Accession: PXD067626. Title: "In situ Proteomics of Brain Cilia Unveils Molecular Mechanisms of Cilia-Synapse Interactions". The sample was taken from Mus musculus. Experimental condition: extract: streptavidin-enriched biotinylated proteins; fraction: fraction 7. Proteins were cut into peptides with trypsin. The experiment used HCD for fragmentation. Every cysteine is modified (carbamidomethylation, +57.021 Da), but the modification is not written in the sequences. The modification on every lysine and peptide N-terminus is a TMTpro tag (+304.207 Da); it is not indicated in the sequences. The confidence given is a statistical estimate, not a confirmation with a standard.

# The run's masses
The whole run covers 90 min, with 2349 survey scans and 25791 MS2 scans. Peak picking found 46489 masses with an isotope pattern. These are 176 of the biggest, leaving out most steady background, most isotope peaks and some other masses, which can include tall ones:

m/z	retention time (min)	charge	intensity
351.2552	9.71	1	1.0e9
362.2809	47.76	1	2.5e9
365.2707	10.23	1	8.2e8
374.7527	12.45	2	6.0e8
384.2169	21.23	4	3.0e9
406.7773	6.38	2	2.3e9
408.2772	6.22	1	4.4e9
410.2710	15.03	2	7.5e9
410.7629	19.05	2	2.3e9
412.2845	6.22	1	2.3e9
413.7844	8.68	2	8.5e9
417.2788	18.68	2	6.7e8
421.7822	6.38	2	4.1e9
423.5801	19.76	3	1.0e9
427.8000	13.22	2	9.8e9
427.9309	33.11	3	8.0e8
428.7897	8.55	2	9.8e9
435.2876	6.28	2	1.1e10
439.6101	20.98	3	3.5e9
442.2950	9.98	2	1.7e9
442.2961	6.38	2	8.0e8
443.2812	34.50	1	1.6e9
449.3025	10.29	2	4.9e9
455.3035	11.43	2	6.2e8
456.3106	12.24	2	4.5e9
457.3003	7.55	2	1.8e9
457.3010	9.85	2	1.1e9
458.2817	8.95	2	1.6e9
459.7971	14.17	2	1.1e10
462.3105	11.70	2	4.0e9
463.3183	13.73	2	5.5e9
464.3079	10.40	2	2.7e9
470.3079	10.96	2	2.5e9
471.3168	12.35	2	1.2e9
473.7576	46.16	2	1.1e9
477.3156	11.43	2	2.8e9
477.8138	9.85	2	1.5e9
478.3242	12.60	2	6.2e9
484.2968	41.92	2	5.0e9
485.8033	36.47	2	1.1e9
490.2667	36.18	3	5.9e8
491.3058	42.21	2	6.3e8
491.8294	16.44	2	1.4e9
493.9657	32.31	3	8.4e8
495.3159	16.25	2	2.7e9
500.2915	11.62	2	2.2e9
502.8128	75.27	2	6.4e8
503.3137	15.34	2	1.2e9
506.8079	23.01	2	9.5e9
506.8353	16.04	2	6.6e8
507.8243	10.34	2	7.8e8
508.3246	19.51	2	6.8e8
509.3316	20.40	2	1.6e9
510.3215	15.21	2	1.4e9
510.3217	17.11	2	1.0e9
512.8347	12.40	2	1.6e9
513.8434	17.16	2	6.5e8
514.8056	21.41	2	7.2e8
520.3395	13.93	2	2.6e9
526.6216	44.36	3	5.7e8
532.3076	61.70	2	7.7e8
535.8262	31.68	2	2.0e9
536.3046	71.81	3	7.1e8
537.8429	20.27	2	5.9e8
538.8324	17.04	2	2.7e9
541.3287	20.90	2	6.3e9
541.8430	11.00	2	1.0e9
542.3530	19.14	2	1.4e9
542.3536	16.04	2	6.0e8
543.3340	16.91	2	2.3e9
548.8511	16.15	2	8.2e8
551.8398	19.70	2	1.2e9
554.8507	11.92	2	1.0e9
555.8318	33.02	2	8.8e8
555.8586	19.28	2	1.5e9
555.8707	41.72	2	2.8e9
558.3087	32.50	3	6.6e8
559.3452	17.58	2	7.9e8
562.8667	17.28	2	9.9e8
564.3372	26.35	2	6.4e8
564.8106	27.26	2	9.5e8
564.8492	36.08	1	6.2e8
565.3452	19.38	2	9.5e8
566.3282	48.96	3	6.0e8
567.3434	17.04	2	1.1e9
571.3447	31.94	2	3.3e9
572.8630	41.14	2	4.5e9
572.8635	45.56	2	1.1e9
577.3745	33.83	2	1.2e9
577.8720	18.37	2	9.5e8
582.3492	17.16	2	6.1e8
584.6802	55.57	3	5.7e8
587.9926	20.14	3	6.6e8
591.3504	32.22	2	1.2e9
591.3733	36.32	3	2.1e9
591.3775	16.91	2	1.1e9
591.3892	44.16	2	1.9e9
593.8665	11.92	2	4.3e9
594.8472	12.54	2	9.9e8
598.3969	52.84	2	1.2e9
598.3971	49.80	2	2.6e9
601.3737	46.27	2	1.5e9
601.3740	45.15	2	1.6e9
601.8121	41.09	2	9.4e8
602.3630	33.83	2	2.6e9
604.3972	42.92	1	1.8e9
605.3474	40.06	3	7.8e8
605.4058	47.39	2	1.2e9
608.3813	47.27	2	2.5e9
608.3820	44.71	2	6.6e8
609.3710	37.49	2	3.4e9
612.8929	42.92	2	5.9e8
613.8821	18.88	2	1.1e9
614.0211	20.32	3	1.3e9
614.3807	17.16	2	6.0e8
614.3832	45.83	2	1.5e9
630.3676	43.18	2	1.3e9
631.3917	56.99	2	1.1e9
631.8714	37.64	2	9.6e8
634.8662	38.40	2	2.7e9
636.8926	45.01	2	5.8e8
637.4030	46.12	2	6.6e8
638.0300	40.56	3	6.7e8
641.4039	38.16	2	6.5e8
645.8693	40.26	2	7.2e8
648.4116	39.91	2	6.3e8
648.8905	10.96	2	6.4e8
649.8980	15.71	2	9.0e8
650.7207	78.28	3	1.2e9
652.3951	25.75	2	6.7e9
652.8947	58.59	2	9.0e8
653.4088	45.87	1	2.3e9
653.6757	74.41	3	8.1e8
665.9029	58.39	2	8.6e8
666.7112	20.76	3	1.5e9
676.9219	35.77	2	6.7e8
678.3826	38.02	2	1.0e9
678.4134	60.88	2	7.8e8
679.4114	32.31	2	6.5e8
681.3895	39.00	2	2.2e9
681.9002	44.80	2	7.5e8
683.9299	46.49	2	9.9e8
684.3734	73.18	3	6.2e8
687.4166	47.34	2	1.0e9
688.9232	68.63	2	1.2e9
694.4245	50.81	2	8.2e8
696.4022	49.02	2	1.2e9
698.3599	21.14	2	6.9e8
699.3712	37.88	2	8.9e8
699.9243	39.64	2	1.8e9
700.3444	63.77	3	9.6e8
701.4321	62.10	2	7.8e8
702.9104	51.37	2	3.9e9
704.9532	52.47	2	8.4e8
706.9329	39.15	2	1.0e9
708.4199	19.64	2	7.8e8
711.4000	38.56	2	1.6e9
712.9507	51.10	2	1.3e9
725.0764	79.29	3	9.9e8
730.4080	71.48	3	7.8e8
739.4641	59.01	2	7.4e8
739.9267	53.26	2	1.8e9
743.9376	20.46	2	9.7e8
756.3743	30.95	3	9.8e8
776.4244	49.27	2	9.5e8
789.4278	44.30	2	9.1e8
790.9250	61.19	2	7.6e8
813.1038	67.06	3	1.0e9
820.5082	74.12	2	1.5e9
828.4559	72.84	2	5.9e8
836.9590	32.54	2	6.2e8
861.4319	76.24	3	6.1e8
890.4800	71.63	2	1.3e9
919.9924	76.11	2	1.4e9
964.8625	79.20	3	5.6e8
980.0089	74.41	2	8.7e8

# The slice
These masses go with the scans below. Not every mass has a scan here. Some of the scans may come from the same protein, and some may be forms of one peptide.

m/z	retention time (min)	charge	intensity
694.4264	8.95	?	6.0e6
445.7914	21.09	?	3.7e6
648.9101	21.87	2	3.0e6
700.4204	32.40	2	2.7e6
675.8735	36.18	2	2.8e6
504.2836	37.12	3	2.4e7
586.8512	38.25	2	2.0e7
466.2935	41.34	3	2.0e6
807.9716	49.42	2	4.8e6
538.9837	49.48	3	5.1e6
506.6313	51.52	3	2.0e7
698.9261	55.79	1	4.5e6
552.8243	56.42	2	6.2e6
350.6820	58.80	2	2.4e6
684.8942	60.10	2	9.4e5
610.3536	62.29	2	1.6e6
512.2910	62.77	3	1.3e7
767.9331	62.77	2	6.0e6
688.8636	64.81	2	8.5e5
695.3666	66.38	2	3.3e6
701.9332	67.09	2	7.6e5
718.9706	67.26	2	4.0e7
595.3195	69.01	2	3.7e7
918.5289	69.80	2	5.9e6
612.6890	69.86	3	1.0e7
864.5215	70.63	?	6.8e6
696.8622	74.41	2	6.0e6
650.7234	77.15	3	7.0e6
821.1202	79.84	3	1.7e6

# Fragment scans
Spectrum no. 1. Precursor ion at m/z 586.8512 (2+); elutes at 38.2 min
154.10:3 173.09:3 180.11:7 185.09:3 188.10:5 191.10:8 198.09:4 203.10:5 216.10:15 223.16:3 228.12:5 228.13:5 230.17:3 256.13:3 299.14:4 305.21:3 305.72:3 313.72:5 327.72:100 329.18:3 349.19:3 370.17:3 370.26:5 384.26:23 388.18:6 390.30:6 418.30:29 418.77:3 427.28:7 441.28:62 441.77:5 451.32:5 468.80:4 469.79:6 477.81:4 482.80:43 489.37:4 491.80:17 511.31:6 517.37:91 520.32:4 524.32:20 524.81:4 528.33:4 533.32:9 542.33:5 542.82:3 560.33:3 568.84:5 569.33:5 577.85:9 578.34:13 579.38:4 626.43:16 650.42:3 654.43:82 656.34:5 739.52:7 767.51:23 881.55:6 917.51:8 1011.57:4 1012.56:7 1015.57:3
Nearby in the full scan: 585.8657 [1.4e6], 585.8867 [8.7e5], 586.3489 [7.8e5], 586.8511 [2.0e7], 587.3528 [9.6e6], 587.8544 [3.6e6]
Best candidate: LVHINTTA
Confidence: confident, 99%
Lower-ranked matches: none in contention
From: FAST kinase domain-containing protein 4 (Tbrg4, Q91YM4)
Ions assigned: 517.37 (b2); 654.43 (b3); 441.28 (b5(2+)); 482.80 (b6-H2O(2+)); 418.30 (b1); 384.26 (b4(2+)); 767.51 (b4); 491.80 (b6(2+)); 626.43 (a3); 216.10 (internal NT); 578.34 (parent-NH3(2+)); 533.32 (b7-H2O(2+)); 577.85 (parent-H2O(2+)); 191.10 (y2); 739.52 (a4); 881.55 (b5); 390.30 (a1); 388.18 (y4-H2O); 203.10 (internal TT); 656.34 (y6); 228.13 (internal IN); 188.10 (internal NT-CO); 542.33 (b7(2+)); 489.37 (a2); 198.09 (internal NT-H2O); 329.18 (internal INT); 305.21 (cleaved tag); 185.09 (internal TT-H2O); 173.09 (y2-H2O)

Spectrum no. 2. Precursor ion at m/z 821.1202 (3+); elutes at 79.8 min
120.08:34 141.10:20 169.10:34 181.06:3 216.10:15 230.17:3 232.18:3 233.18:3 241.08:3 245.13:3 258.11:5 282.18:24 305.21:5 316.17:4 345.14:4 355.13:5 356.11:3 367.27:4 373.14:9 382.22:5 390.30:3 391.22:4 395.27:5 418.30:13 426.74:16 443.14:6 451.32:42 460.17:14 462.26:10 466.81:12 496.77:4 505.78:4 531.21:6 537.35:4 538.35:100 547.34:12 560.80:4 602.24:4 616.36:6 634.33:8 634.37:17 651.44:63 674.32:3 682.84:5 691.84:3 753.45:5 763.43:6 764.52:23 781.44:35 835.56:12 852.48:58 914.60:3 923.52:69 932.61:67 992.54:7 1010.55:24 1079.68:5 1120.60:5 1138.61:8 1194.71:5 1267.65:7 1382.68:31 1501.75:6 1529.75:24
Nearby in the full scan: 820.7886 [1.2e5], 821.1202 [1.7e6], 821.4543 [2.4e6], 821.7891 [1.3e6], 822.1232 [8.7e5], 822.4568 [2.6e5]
Best candidate: IESFAASQEDFPALLSK
Confidence: confident, 99%
Lower-ranked matches: none in contention
From: FHF complex subunit HOOK-interacting protein 1B (Fhip1b, Q3U2I3)
Ions assigned: 538.35 (y2); 923.52 (b6); 932.61 (y6); 651.44 (y3); 852.48 (b5); 451.32 (y1); 781.44 (b4); 120.08 (Imm-F); 169.10 (internal PA); 1382.68 (b10); 282.18 (internal PAL); 1529.75 (b11); 1010.55 (b7); 764.52 (y4); 141.10 (internal PA-CO); 634.37 (b3); 216.10 (internal SQ); 460.17 (internal SQED); 418.30 (b1); 835.56 (y5); 466.81 (y6(2+)); 547.34 (b2); 373.14 (internal QED); 1138.61 (b8); 992.54 (b7-H2O); 1267.65 (b9); 1501.75 (a11); 763.43 (b4-H2O); 616.36 (b3-H2O); 753.45 (a4); 305.21 (cleaved tag); 1194.71 (y8); 355.13 (internal QED-H2O); 1120.60 (b8-H2O); 395.27 (internal PALL); 1079.68 (y7); 258.11 (internal QE); 345.14 (internal SQE); 316.17 (internal FPA); 914.60 (y6-H2O); 390.30 (a1); 245.13 (internal FP)

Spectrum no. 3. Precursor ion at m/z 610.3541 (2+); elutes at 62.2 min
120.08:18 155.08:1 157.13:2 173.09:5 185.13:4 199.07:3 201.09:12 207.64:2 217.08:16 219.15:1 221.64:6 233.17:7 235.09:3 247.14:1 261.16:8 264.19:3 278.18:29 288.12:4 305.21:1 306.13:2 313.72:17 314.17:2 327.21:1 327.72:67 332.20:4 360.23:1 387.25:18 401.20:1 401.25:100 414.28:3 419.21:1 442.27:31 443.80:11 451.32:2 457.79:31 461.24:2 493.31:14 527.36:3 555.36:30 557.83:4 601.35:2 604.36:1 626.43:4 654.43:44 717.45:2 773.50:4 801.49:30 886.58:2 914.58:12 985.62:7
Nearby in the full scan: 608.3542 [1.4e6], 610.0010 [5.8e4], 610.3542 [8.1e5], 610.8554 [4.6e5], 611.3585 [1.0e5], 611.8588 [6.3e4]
Best candidate: HLVFLAES
Confidence: confident, 99%
Lower-ranked matches: none in contention
From: FAST kinase domain-containing protein 4 (Tbrg4, Q91YM4)
Ions assigned: 401.25 (b4(2+)); 654.43 (b3); 457.79 (b5(2+)); 442.27 (b1); 801.49 (b4); 555.36 (b2); 120.08 (Imm-F); 217.08 (y2-H2O); 493.31 (b6(2+)); 201.09 (internal AE); 914.58 (b5); 261.16 (internal FL); 985.62 (b6); 233.17 (internal FL-CO); 173.09 (internal AE-CO); 557.83 (b7(2+)); 332.20 (internal FLA); 288.12 (y3-H2O); 185.13 (internal LA); 626.43 (a3); 773.50 (a4); 235.09 (y2); 414.28 (a1); 527.36 (a2); 314.17 (internal LAE); 157.13 (internal LA-CO); 306.13 (y3); 461.24 (internal FLAE); 886.58 (a5); 601.35 (parent-H2O(2+)); 219.15 (internal VF-CO); 305.21 (cleaved tag); 360.23 (internal LVF); 247.14 (internal VF); 401.20 (y4-H2O); 419.21 (y4)

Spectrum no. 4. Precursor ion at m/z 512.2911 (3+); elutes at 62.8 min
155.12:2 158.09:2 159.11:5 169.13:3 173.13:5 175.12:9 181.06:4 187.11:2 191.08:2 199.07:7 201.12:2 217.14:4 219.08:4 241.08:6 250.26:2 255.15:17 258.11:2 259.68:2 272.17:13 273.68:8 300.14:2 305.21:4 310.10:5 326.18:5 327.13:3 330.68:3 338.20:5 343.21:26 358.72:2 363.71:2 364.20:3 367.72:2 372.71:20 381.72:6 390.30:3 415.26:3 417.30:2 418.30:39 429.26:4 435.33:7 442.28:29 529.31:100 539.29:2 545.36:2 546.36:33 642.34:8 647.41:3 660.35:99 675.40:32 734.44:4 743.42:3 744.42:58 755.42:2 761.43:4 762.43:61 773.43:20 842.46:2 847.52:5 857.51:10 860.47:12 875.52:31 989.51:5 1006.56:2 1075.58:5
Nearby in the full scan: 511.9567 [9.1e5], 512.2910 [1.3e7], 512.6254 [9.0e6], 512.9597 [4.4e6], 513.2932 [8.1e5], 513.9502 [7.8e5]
Best candidate: LQESLMSVAPR
Confidence: confident, 99%
Lower-ranked matches: none in contention
From: 4-aminobutyrate aminotransferase, mitochondrial (Abat, P61922)
Ions assigned: 529.31 (y5); 660.35 (y6); 762.43 (b4); 744.42 (b4-H2O); 418.30 (b1); 546.36 (b2); 675.40 (b3); 875.52 (b5); 442.28 (y4); 343.21 (y3); 773.43 (y7); 255.15 (y2-NH3); 272.17 (y2); 860.47 (y8); 857.51 (b5-H2O); 175.12 (y1); 642.34 (y6-H2O); 173.13 (internal SL-CO); 847.52 (a5); 1075.58 (b7-H2O); 326.18 (y3-NH3); 159.11 (internal SV-CO); 989.51 (y9); 219.08 (internal MS); 305.21 (cleaved tag); 734.44 (a4); 390.30 (a1); 330.68 (y6(2+)); 647.41 (a3); 187.11 (internal SV); 755.42 (y7-H2O); 191.08 (internal MS-CO); 1006.56 (b6); 201.12 (internal SL); 258.11 (internal QE); 842.46 (y8-H2O); 158.09 (y1-NH3)

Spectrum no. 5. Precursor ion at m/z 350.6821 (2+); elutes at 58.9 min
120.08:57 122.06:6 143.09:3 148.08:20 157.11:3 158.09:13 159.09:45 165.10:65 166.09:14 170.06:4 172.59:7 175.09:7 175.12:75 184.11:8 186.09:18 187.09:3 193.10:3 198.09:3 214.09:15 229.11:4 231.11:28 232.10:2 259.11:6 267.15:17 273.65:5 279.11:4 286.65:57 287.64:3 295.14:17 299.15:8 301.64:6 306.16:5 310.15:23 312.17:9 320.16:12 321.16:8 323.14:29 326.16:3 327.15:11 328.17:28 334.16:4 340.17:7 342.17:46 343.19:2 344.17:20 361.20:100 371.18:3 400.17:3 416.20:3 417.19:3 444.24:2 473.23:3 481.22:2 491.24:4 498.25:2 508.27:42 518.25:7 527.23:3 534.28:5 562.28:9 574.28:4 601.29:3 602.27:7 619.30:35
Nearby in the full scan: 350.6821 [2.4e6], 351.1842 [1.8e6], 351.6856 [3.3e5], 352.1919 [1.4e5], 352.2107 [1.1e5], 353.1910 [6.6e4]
Best candidate: no peptide assigned

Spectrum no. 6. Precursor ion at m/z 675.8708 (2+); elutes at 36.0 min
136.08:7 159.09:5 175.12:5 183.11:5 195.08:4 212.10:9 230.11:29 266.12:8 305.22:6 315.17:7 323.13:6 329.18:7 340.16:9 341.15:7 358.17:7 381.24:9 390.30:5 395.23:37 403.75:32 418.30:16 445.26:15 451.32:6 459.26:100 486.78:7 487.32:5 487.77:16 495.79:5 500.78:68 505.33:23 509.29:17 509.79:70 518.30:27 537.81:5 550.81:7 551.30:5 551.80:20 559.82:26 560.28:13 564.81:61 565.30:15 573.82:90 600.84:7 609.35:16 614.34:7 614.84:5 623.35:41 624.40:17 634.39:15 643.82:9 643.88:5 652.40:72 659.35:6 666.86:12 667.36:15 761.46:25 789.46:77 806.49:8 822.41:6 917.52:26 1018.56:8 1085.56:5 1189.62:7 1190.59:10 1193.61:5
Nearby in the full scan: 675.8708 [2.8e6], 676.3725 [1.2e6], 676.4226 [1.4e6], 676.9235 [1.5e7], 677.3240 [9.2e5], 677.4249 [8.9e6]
Best candidate: LSFHQTQVS
Confidence: confident, 99%
Lower-ranked matches: none in contention
From: FAST kinase domain-containing protein 4 (Tbrg4, Q91YM4)
Ions assigned: 459.26 (b5(2+)); 573.82 (b7(2+)); 789.46 (b4); 652.40 (b3); 509.79 (b6(2+)); 500.78 (b6-H2O(2+)); 564.81 (b7-H2O(2+)); 623.35 (b8(2+)); 395.23 (b4(2+)); 230.11 (internal QT); 917.52 (b5); 761.46 (a4); 505.33 (b2); 624.40 (a3); 418.30 (b1); 667.36 (parent-NH3(2+)); 634.39 (b3-H2O); 565.30 (b7-NH3(2+)); 666.86 (parent-H2O(2+)); 212.10 (internal QT-H2O); 340.16 (internal QTQ-H2O); 266.12 (internal HQ); 1018.56 (b6); 315.17 (y3-H2O); 329.18 (internal TQV); 614.34 (b8-H2O(2+)); 358.17 (internal QTQ); 305.22 (cleaved tag); 390.30 (a1); 614.84 (b8-NH3(2+)); 487.32 (b2-H2O)

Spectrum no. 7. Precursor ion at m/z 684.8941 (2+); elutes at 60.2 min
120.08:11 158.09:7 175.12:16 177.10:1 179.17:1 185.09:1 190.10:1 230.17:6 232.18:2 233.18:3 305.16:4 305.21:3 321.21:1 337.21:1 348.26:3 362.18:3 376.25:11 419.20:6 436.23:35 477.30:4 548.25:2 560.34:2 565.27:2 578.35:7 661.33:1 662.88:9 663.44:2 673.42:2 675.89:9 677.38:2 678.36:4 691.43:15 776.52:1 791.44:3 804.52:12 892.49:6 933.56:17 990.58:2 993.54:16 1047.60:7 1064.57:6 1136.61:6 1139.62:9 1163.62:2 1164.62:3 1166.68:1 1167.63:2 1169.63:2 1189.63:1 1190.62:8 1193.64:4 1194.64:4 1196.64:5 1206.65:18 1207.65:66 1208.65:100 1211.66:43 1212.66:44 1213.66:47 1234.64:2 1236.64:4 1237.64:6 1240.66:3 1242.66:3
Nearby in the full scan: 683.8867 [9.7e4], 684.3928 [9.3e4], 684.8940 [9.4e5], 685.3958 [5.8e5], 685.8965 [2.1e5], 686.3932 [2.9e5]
Best candidate: ATTLLEGGFR
Confidence: confident, 99%
Lower-ranked matches: none in contention
From: E3 ubiquitin-protein ligase Rnf220 (Rnf220, Q6PDX6)
Ions assigned: 436.23 (y4); 933.56 (b6); 175.12 (y1); 993.54 (y9); 691.43 (b4); 804.52 (b5); 376.25 (b1); 120.08 (Imm-F); 675.89 (parent-H2O(2+)); 578.35 (b3); 158.09 (y1-NH3); 1047.60 (b8); 419.20 (y4-NH3); 892.49 (y8); 477.30 (b2); 305.16 (y2-NH3); 678.36 (y6); 791.44 (y7); 305.21 (cleaved tag); 362.18 (y3-NH3); 348.26 (a1); 990.58 (b7); 565.27 (y5); 663.44 (a4); 673.42 (b4-H2O); 560.34 (b3-H2O); 548.25 (y5-NH3); 776.52 (a5); 661.33 (y6-NH3)

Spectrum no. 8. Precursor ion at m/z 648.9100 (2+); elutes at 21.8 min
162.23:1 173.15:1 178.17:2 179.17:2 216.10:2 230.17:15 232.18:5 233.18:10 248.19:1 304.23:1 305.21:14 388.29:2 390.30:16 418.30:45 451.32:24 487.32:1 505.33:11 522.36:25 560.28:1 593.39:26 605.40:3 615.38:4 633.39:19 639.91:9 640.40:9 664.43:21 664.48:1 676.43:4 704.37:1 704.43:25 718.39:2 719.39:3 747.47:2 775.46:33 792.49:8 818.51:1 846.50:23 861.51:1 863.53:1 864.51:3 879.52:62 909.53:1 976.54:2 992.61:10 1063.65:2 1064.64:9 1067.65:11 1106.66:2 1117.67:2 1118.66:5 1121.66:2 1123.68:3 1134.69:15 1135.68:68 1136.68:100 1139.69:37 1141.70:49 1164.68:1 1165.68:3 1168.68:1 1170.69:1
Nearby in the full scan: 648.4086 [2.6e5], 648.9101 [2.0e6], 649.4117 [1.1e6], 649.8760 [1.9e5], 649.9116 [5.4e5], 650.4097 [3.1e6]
Best candidate: ISQAAAK
Confidence: confident, 99%
Lower-ranked matches: none in contention
From: 4-aminobutyrate aminotransferase, mitochondrial (Abat, P61922)
Ions assigned: 879.52 (y6); 418.30 (b1); 775.46 (b5); 593.39 (y3); 522.36 (y2); 704.43 (b4); 451.32 (y1); 846.50 (b6); 664.43 (y4); 633.39 (b3); 390.30 (a1); 305.21 (cleaved tag); 505.33 (b2); 639.91 (parent-H2O(2+)); 640.40 (parent-NH3(2+)); 792.49 (y5); 615.38 (b3-H2O); 676.43 (a4); 605.40 (a3); 216.10 (internal SQ); 747.47 (a5); 861.51 (y6-H2O); 818.51 (a6); 487.32 (b2-H2O)

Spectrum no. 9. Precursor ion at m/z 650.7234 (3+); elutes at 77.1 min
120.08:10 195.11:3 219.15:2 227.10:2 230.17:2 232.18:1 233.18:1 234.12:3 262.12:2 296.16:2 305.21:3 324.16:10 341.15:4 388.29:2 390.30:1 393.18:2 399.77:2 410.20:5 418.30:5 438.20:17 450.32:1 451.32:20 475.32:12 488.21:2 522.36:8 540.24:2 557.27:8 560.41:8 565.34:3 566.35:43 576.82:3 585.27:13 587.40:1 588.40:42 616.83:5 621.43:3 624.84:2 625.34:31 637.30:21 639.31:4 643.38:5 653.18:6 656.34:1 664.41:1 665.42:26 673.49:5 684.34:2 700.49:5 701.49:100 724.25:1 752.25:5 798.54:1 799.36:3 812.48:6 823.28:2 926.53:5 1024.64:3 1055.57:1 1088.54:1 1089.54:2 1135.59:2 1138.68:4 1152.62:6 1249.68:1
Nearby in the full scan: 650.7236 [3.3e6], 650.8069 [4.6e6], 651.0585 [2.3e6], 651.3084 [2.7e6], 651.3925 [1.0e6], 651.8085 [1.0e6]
Best candidate: LGILPPENFVDK
Confidence: confident, 99%
Lower-ranked matches: none in contention
From: 4-aminobutyrate aminotransferase, mitochondrial (Abat, P61922)
Ions assigned: 701.49 (b4); 566.35 (y2); 588.40 (b3); 625.34 (y8(2+)); 665.42 (y3); 451.32 (y1); 438.20 (internal PPEN); 585.27 (internal PPENF); 475.32 (b2); 120.08 (Imm-F); 324.16 (internal PPE); 560.41 (a3); 1152.62 (y7); 812.48 (y4); 418.30 (b1); 616.83 (y8-NH3(2+)); 926.53 (y5); 673.49 (a4); 341.15 (internal PEN); 1138.68 (b8); 1024.64 (b7); 234.12 (internal NF-CO); 195.11 (internal PP); 305.21 (cleaved tag); 576.82 (y7(2+)); 262.12 (internal NF); 1135.59 (y7-NH3); 227.10 (internal PE); 684.34 (internal PPENFV); 488.21 (internal PENF); 798.54 (b5); 1055.57 (y6); 1249.68 (y8); 390.30 (a1)

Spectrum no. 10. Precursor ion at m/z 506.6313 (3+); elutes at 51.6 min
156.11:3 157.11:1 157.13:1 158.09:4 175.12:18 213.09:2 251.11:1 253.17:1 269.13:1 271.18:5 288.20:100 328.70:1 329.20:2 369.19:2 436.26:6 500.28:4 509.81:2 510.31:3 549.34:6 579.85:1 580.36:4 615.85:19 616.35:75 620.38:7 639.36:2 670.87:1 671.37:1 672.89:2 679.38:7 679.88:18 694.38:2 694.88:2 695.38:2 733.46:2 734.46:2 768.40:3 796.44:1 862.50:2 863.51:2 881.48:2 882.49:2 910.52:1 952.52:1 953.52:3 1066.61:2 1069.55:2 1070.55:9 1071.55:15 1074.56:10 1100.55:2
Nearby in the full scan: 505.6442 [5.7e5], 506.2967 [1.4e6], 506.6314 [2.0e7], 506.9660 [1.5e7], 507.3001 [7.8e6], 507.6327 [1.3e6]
Best candidate: MIALERPDLR
Confidence: confident, 99%
Lower-ranked matches: none in contention
From: 26S proteasome non-ATPase regulatory subunit 6 (Psmd6, Q99JI4)
Ions assigned: 288.20 (y2); 615.85 (b8(2+)); 175.12 (y1); 620.38 (b3); 436.26 (b1); 549.34 (b2); 271.18 (y2-NH3); 158.09 (y1-NH3); 500.28 (y4); 768.40 (y6-NH3); 639.36 (y5-NH3); 733.46 (b4); 369.19 (internal RPD); 213.09 (internal PD); 509.81 (b6(2+)); 862.50 (b5); 881.48 (y7-NH3); 952.52 (y8-NH3); 328.70 (y5(2+)); 157.11 (y1-H2O)

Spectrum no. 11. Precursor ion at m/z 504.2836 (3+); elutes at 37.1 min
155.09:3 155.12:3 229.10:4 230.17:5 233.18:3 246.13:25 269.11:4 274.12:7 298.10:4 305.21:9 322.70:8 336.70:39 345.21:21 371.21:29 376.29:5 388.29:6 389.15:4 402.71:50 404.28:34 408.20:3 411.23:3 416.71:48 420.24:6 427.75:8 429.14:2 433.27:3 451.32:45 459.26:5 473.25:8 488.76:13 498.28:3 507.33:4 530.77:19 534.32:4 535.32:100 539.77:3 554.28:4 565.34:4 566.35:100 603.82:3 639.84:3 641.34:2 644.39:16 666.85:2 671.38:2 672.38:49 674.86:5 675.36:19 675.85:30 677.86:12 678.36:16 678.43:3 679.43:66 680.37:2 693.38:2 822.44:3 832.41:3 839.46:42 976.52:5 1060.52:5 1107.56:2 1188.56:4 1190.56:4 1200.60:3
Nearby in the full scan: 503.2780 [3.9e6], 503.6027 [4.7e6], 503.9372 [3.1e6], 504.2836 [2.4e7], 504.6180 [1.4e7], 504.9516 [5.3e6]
Best candidate: VMHCLDK
Confidence: confident, 99%
Lower-ranked matches: none in contention
From: Cullin-3 (Cul3, Q9JLV5)
Ions assigned: 535.32 (b2); 566.35 (y2); 679.43 (y3); 672.38 (b3); 416.71 (b4(2+)); 451.32 (y1); 839.46 (y4); 336.70 (b3(2+)); 404.28 (b1); 246.13 (internal CL-CO); 530.77 (b6(2+)); 644.39 (a3); 488.76 (y5(2+)); 305.21 (cleaved tag); 473.25 (b5(2+)); 274.12 (internal CL); 420.24 (y4(2+)); 376.29 (a1); 1060.52 (b6); 976.52 (y5); 389.15 (internal CLD); 554.28 (y6(2+)); 507.33 (a2); 269.11 (internal MH); 298.10 (internal HC); 411.23 (y4-H2O(2+)); 822.44 (y4-NH3); 498.28 (parent-H2O(3+)); 832.41 (b4); 1107.56 (y6); 429.14 (internal MHC)

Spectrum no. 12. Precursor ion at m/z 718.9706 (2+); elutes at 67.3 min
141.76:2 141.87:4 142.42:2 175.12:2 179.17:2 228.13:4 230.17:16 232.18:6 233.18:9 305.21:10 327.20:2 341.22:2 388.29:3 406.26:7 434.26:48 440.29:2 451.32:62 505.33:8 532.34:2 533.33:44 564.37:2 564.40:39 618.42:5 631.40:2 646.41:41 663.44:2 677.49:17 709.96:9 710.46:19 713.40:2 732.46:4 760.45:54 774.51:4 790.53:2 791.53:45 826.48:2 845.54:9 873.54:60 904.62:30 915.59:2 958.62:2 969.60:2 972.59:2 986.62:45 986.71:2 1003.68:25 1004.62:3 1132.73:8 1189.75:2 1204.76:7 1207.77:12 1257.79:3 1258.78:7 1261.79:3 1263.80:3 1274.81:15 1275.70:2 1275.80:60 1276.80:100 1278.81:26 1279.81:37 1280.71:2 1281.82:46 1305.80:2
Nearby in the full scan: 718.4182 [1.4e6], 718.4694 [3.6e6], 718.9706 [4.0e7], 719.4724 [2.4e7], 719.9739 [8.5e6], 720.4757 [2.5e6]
Best candidate: EVINIIK
Confidence: confident, 99%
Lower-ranked matches: none in contention
From: 4-aminobutyrate aminotransferase, mitochondrial (Abat, P61922)
Ions assigned: 451.32 (y1); 873.54 (b5); 760.45 (b4); 434.26 (b1); 986.62 (b6); 791.53 (y4); 533.33 (b2); 646.41 (b3); 564.40 (y2); 904.62 (y5); 1003.68 (y6); 710.46 (parent-NH3(2+)); 677.49 (y3); 305.21 (cleaved tag); 845.54 (a5); 709.96 (parent-H2O(2+)); 505.33 (a2); 406.26 (a1); 618.42 (a3); 732.46 (a4); 774.51 (y4-NH3); 228.13 (internal IN); 327.20 (internal VIN); 341.22 (internal INI); 440.29 (internal VINI); 969.60 (b6-NH3)

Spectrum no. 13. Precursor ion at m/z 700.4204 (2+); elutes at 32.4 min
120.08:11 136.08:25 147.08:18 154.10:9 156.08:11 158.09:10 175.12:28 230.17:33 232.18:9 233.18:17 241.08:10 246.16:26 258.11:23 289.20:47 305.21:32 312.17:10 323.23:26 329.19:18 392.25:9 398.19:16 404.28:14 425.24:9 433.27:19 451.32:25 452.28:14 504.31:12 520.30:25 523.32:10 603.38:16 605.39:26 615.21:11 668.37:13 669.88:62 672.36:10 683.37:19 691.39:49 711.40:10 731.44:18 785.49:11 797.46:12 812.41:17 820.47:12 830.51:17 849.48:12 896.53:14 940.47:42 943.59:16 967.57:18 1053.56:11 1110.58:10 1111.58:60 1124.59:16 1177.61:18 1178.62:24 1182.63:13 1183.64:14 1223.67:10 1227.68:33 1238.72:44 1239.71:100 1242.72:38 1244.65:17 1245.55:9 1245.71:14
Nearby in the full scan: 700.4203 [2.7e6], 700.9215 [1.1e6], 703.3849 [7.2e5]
Best candidate: QAVQVLQPGR
Confidence: confident, 99%
Lower-ranked matches: none in contention
From: FHF complex subunit HOOK-interacting protein 1B (Fhip1b, Q3U2I3)
Ions assigned: 305.21 (cleaved tag); 175.12 (y1); 433.27 (b1); 329.19 (y3); 731.44 (b4); 967.57 (y9); 830.51 (b5); 603.38 (b3); 943.59 (b6); 896.53 (y8); 504.31 (b2); 797.46 (y7); 158.09 (y1-NH3); 312.17 (y3-NH3)

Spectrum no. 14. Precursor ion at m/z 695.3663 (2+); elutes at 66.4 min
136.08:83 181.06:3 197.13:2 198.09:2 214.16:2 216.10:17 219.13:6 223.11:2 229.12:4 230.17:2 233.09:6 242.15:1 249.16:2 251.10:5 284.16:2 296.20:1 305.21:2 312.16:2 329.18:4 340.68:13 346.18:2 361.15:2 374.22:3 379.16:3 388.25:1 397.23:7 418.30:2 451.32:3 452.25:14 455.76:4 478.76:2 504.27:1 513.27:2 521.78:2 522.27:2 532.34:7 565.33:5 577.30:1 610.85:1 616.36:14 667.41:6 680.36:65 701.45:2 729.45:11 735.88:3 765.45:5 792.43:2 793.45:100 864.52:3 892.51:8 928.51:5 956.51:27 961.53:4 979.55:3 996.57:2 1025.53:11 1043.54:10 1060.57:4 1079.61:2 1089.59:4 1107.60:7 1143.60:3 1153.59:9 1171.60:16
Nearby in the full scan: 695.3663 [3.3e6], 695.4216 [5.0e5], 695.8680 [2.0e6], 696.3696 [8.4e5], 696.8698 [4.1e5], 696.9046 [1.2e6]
Best candidate: M[Oxidation]LDLYSQIS
Confidence: confident, 99%
Lower-ranked matches: none in contention
From: 4-aminobutyrate aminotransferase, mitochondrial (Abat, P61922)
Ions assigned: 793.45 (b4); 136.08 (Imm-Y); 680.36 (b3); 956.51 (b5); 216.10 (internal SQ); 1171.60 (b7); 616.36 (b3-CH4SO); 452.25 (b1); 729.45 (b4-CH4SO); 1025.53 (b6-H2O); 1043.54 (b6); 1153.59 (b7-H2O); 892.51 (b5-CH4SO); 1107.60 (b7-CH4SO); 219.13 (y2); 233.09 (internal YS-H2O); 928.51 (a5); 251.10 (internal YS); 565.33 (b2); 765.45 (a4); 329.18 (y3-H2O); 229.12 (internal LD); 979.55 (b6-CH4SO); 1143.60 (a7); 379.16 (internal YSQ); 305.21 (cleaved tag); 361.15 (internal YSQ-H2O); 223.11 (internal YS-CO); 214.16 (internal QI-CO); 198.09 (internal SQ-H2O); 242.15 (internal QI)

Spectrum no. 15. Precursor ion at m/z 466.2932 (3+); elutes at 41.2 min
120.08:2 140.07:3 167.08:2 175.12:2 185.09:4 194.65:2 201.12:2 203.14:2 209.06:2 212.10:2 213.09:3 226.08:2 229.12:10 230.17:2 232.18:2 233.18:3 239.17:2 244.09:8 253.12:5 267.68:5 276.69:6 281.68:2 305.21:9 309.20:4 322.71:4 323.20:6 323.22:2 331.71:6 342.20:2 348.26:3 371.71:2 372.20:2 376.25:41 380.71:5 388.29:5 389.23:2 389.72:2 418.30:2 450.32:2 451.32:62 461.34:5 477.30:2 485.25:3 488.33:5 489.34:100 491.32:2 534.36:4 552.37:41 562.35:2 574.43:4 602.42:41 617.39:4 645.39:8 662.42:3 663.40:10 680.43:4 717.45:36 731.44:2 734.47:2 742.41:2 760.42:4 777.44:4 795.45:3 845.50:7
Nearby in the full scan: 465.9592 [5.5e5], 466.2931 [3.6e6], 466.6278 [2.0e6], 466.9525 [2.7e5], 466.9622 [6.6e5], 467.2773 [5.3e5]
Best candidate: ALLDQTK
Confidence: confident, 99%
Lower-ranked matches: none in contention
From: Talin-1 (Tln1, P26039)
Ions assigned: 489.34 (b2); 451.32 (y1); 602.42 (b3); 552.37 (y2); 376.25 (b1); 717.45 (b4); 663.40 (y3-NH3); 229.12 (internal LD); 305.21 (cleaved tag); 244.09 (internal DQ); 845.50 (b5); 331.71 (y3-H2O(2+)); 276.69 (y2(2+)); 461.34 (a2); 267.68 (y2-H2O(2+)); 777.44 (y4-H2O); 534.36 (y2-H2O); 574.43 (a3); 680.43 (y3); 348.26 (a1); 795.45 (y4); 662.42 (y3-H2O); 342.20 (internal LLD); 389.23 (y4-H2O(2+)); 201.12 (internal LD-CO); 389.72 (y4-NH3(2+))

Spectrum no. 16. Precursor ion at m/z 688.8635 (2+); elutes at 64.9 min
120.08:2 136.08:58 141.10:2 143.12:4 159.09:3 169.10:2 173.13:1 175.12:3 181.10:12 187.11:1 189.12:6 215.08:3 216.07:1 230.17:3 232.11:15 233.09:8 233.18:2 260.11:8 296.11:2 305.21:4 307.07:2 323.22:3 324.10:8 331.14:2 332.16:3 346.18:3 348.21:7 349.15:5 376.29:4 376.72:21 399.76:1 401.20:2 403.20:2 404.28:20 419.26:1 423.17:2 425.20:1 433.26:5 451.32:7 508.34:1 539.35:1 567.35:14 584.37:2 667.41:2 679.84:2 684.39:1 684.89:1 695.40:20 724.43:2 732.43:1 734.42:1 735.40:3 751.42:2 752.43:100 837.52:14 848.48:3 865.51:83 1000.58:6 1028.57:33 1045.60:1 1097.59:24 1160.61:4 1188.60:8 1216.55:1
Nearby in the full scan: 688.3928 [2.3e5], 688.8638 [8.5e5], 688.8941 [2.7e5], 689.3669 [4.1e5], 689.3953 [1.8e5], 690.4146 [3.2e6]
Best candidate: VYQGLYCVA
Confidence: confident, 99%
Lower-ranked matches: none in contention
From: 26S proteasome non-ATPase regulatory subunit 6 (Psmd6, Q99JI4)
Ions assigned: 752.43 (b4); 865.51 (b5); 136.08 (Imm-Y); 1028.57 (b6); 695.40 (b3); 404.28 (b1); 232.11 (internal CV-CO); 837.52 (a5); 567.35 (b2); 1188.60 (b7); 260.11 (internal CV); 324.10 (internal YC); 1000.58 (a6); 189.12 (y2); 349.15 (y3); 1160.61 (a7); 376.29 (a1); 305.21 (cleaved tag); 848.48 (b5-NH3); 735.40 (b4-NH3); 667.41 (a3); 423.17 (internal YCV); 331.14 (y3-H2O); 296.11 (internal YC-CO); 724.43 (a4); 539.35 (a2); 734.42 (b4-H2O)

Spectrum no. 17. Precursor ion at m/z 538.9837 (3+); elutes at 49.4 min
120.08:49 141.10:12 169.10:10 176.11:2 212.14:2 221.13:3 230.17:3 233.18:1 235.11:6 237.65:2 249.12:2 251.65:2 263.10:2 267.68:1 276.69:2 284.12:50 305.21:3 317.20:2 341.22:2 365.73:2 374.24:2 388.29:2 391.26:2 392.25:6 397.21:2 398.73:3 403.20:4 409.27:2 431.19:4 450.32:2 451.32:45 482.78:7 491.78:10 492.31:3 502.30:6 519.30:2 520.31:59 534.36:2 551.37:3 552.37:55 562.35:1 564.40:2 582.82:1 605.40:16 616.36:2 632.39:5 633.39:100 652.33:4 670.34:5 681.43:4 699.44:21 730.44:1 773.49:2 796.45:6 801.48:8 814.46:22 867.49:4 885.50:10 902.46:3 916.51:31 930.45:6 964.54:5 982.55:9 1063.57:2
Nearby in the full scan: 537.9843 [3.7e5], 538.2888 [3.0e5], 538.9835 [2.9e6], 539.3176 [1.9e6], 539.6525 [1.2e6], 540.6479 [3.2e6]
Best candidate: SQLPADFTK
Confidence: probable, 90%
Lower-ranked matches: none in contention
Ions assigned: 633.39 (b3); 520.31 (b2); 552.37 (y2); 284.12 (internal PAD); 120.08 (Imm-F); 451.32 (y1); 916.51 (b6); 814.46 (y4); 699.44 (y3); 605.40 (a3); 141.10 (internal PA-CO); 491.78 (y6(2+)); 885.50 (y5); 169.10 (internal PA); 982.55 (y6); 801.48 (b5); 482.78 (y6-H2O(2+)); 235.11 (internal DF-CO); 392.25 (b1); 502.30 (b2-H2O); 796.45 (y4-H2O); 964.54 (y6-H2O); 431.19 (internal PADF); 681.43 (y3-H2O); 867.49 (y5-H2O); 492.31 (a2); 305.21 (cleaved tag); 221.13 (internal FT-CO); 398.73 (y4-H2O(2+)); 276.69 (y2(2+)); 249.12 (internal FT); 397.21 (internal LPAD); 616.36 (b3-NH3); 534.36 (y2-H2O); 341.22 (y3-H2O(2+)); 263.10 (internal DF); 1063.57 (b7); 773.49 (a5); 730.44 (b4); 267.68 (y2-H2O(2+))

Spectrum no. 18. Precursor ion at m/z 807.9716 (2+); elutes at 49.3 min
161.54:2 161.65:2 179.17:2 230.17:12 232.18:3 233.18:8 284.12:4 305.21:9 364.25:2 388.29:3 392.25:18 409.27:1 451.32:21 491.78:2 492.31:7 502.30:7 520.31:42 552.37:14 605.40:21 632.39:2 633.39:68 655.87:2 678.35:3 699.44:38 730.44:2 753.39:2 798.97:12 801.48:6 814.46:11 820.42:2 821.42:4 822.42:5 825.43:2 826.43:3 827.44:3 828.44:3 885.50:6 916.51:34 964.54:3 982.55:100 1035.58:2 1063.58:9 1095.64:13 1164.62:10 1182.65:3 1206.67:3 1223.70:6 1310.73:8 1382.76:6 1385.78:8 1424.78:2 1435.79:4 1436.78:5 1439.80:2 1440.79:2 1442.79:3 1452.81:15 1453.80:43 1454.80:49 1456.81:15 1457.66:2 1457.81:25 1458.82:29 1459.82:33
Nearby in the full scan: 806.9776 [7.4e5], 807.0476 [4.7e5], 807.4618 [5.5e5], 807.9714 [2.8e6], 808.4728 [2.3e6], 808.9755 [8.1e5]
Same neutral mass as scan 17, in a different charge state and at about the same time. Recurring here: scan 17's b7, y1, y2, y3, y4, y5, y6 and y6(2+).
Best candidate: SQLPADFTK
Confidence: probable, 90%
Lower-ranked matches: none in contention
Ions assigned: 982.55 (y6); 633.39 (b3); 520.31 (b2); 699.44 (y3); 916.51 (b6); 451.32 (y1); 605.40 (a3); 392.25 (b1); 552.37 (y2); 1095.64 (y7); 798.97 (parent-H2O(2+)); 814.46 (y4); 1164.62 (b8); 305.21 (cleaved tag); 1063.58 (b7); 502.30 (b2-H2O); 492.31 (a2); 801.48 (b5); 885.50 (y5); 1223.70 (y8); 284.12 (internal PAD); 964.54 (y6-H2O); 1206.67 (y8-NH3); 730.44 (b4); 364.25 (a1); 491.78 (y6(2+)); 1035.58 (a7)

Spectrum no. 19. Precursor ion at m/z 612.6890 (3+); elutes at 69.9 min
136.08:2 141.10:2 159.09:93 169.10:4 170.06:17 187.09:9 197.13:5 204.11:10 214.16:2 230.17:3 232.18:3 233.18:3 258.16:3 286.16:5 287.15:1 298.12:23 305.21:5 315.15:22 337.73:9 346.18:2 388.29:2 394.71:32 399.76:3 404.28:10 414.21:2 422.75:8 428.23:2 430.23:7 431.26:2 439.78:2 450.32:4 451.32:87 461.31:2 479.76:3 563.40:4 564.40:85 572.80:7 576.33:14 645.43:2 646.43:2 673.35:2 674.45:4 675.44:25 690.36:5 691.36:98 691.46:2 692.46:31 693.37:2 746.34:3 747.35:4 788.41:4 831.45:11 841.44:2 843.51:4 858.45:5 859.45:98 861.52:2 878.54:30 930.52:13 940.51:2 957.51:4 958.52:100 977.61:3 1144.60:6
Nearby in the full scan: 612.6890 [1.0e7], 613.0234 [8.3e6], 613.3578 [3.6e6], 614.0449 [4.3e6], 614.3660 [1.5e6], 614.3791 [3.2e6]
Best candidate: VGDDPAVWQLK
Confidence: confident, 99%
Lower-ranked matches: none in contention
From: Talin-1 (Tln1, P26039)
Ions assigned: 958.52 (b7); 691.36 (b4); 859.45 (b6); 159.09 (Imm-W); 451.32 (y1); 564.40 (y2); 692.46 (y3); 878.54 (y4); 675.44 (y3-NH3); 315.15 (internal WQ); 576.33 (b3); 930.52 (a7); 831.45 (a6); 404.28 (b1); 1144.60 (b8); 286.16 (internal VW); 305.21 (cleaved tag); 788.41 (b5); 674.45 (y3-H2O); 169.10 (internal PA); 258.16 (internal VW-CO); 977.61 (y5); 461.31 (b2); 141.10 (internal PA-CO); 861.52 (y4-NH3); 431.26 (y4-NH3(2+)); 428.23 (internal WQL); 414.21 (internal VWQ); 841.44 (b6-H2O); 439.78 (y4(2+)); 940.51 (b7-H2O); 673.35 (b4-H2O); 287.15 (internal WQ-CO)

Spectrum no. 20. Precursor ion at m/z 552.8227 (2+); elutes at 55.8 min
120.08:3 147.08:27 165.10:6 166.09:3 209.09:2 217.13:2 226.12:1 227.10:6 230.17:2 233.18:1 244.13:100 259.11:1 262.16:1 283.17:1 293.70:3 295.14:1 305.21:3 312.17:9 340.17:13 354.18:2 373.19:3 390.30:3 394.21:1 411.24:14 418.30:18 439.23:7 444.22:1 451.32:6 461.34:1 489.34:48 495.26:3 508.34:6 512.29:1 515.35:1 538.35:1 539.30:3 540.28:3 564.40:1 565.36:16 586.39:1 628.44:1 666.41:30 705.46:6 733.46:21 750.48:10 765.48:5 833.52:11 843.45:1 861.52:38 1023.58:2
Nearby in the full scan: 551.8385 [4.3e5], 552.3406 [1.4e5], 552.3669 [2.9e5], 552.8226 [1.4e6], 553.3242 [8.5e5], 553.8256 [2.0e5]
Best candidate: LAPFQPQ
Confidence: confident, 99%
Lower-ranked matches: none in contention
From: Rap guanine nucleotide exchange factor 2 (Rapgef2, Q8CHG7) (or a close relative)
Ions assigned: 244.13 (y2); 489.34 (b2); 861.52 (b5); 147.08 (y1); 733.46 (b4); 418.30 (b1); 833.52 (a5); 705.46 (a4); 227.10 (y2-NH3); 373.19 (internal PFQ); 305.21 (cleaved tag); 390.30 (a1); 120.08 (Imm-F); 354.18 (y3-H2O); 586.39 (b3); 461.34 (a2); 444.22 (internal APFQ); 226.12 (y2-H2O)

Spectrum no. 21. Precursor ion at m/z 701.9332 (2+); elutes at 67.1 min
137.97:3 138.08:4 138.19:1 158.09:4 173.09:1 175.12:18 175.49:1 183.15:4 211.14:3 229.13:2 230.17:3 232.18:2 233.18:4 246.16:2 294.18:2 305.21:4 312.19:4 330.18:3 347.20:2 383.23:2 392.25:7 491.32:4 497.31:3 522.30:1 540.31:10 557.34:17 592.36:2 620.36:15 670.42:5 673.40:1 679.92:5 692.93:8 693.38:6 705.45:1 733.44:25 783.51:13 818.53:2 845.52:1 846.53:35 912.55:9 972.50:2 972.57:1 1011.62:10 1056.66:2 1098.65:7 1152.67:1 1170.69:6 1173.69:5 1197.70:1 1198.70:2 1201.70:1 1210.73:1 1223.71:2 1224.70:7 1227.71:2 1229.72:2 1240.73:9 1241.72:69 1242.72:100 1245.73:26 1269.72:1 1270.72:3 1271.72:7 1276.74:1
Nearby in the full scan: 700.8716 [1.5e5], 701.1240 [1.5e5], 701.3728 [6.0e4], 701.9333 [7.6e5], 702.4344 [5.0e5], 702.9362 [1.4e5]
Best candidate: SVELIPLTAR
Confidence: confident, 99%
Lower-ranked matches: none in contention
From: Ral GTPase-activating protein subunit alpha-2 (Ralgapa2, A3KGS3)
Ions assigned: 846.53 (b5); 733.44 (b4); 175.12 (y1); 557.34 (y5); 620.36 (b3); 783.51 (y7); 540.31 (y5-NH3); 1011.62 (y9); 912.55 (y8); 692.93 (parent-H2O(2+)); 392.25 (b1); 670.42 (y6); 491.32 (b2); 312.19 (internal PLT); 158.09 (y1-NH3); 305.21 (cleaved tag); 330.18 (y3-NH3); 497.31 (y9-H2O(2+)); 1056.66 (b7); 246.16 (y2); 294.18 (internal PLT-H2O); 818.53 (a5); 592.36 (a3); 347.20 (y3); 229.13 (y2-NH3); 383.23 (internal PLTA); 1210.73 (b9-H2O); 705.45 (a4)

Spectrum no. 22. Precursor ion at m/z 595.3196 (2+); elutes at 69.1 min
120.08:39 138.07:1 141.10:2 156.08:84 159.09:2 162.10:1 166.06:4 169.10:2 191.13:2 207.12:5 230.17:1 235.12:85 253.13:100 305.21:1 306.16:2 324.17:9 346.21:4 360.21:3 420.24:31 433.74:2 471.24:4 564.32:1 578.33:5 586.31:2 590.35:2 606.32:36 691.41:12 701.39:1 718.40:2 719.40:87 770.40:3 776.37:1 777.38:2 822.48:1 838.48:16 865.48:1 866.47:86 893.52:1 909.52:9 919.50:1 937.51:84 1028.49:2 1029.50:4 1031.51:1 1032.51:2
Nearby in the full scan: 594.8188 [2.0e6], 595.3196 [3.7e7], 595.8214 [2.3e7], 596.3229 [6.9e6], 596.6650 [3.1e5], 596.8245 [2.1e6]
Best candidate: DWLFAPH
Confidence: confident, 99%
Lower-ranked matches: none in contention
From: 26S proteasome non-ATPase regulatory subunit 6 (Psmd6, Q99JI4)
Ions assigned: 253.13 (y2); 719.40 (b3); 866.47 (b4); 235.12 (y2-H2O); 937.51 (b5); 156.08 (y1); 120.08 (Imm-F); 606.32 (b2); 420.24 (b1); 838.48 (a4); 691.41 (a3); 909.52 (a5); 324.17 (y3); 578.33 (a2); 471.24 (y4); 770.40 (y6); 169.10 (internal AP); 586.31 (parent-H2O(2+)); 141.10 (internal AP-CO); 306.16 (y3-H2O); 159.09 (Imm-W); 701.39 (b3-H2O); 305.21 (cleaved tag); 919.50 (b5-H2O); 138.07 (y1-H2O)

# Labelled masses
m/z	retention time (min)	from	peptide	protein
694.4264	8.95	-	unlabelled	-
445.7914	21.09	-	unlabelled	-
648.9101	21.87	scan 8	ISQAAAK	Abat
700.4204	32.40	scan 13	QAVQVLQPGR	Fhip1b
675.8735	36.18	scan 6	LSFHQTQVS	Tbrg4
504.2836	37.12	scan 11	VMHCLDK	Cul3
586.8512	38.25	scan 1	LVHINTTA	Tbrg4
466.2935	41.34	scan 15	ALLDQTK	Tln1
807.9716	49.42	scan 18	SQLPADFTK	-
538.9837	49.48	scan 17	SQLPADFTK	-
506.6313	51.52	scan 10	MIALERPDLR	Psmd6
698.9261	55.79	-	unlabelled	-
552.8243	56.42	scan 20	LAPFQPQ	Rapgef2 (or a close relative)
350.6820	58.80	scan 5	unlabelled	-
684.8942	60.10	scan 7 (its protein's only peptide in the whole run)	ATTLLEGGFR	Rnf220 (rests on one peptide)
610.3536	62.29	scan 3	HLVFLAES	Tbrg4
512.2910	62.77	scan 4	LQESLMSVAPR	Abat
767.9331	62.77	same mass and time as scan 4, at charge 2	LQESLMSVAPR	Abat
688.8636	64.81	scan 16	VYQGLYCVA	Psmd6
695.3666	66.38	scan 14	M[Oxidation]LDLYSQIS	Abat
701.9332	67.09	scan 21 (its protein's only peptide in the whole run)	SVELIPLTAR	Ralgapa2 (rests on one peptide)
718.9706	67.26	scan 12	EVINIIK	Abat
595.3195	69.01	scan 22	DWLFAPH	Psmd6
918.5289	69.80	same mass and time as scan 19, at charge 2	VGDDPAVWQLK	Tln1
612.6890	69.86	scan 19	VGDDPAVWQLK	Tln1
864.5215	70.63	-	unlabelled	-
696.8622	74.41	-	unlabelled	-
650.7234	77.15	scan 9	LGILPPENFVDK	Abat
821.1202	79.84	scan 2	IESFAASQEDFPALLSK	Fhip1b

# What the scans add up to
- Scans 1, 3 and 6: 3 peptides of FAST kinase domain-containing protein 4 (Tbrg4, Q91YM4). These scans cover residues 181-188, 303-311 and 453-460 of its 630 residues.
- Scans 2 and 13: 2 peptides of FHF complex subunit HOOK-interacting protein 1B (Fhip1b, Q3U2I3). These scans cover residues 811-827 and 880-889 of its 975 residues.
- Scans 4, 8, 9, 12 and 14: 5 peptides of 4-aminobutyrate aminotransferase, mitochondrial (Abat, P61922). These scans cover residues 28-34, 93-101, 131-153 and 394-400 of its 500 residues.
- Scans 10, 16 and 22: 3 peptides of 26S proteasome non-ATPase regulatory subunit 6 (Psmd6, Q99JI4). These scans cover residues 182-190, 228-237 and 285-291 of its 389 residues.
- Scans 15 and 19: 2 peptides of Talin-1 (Tln1, P26039). These scans cover residues 1760-1766 and 2105-2115 of its 2541 residues.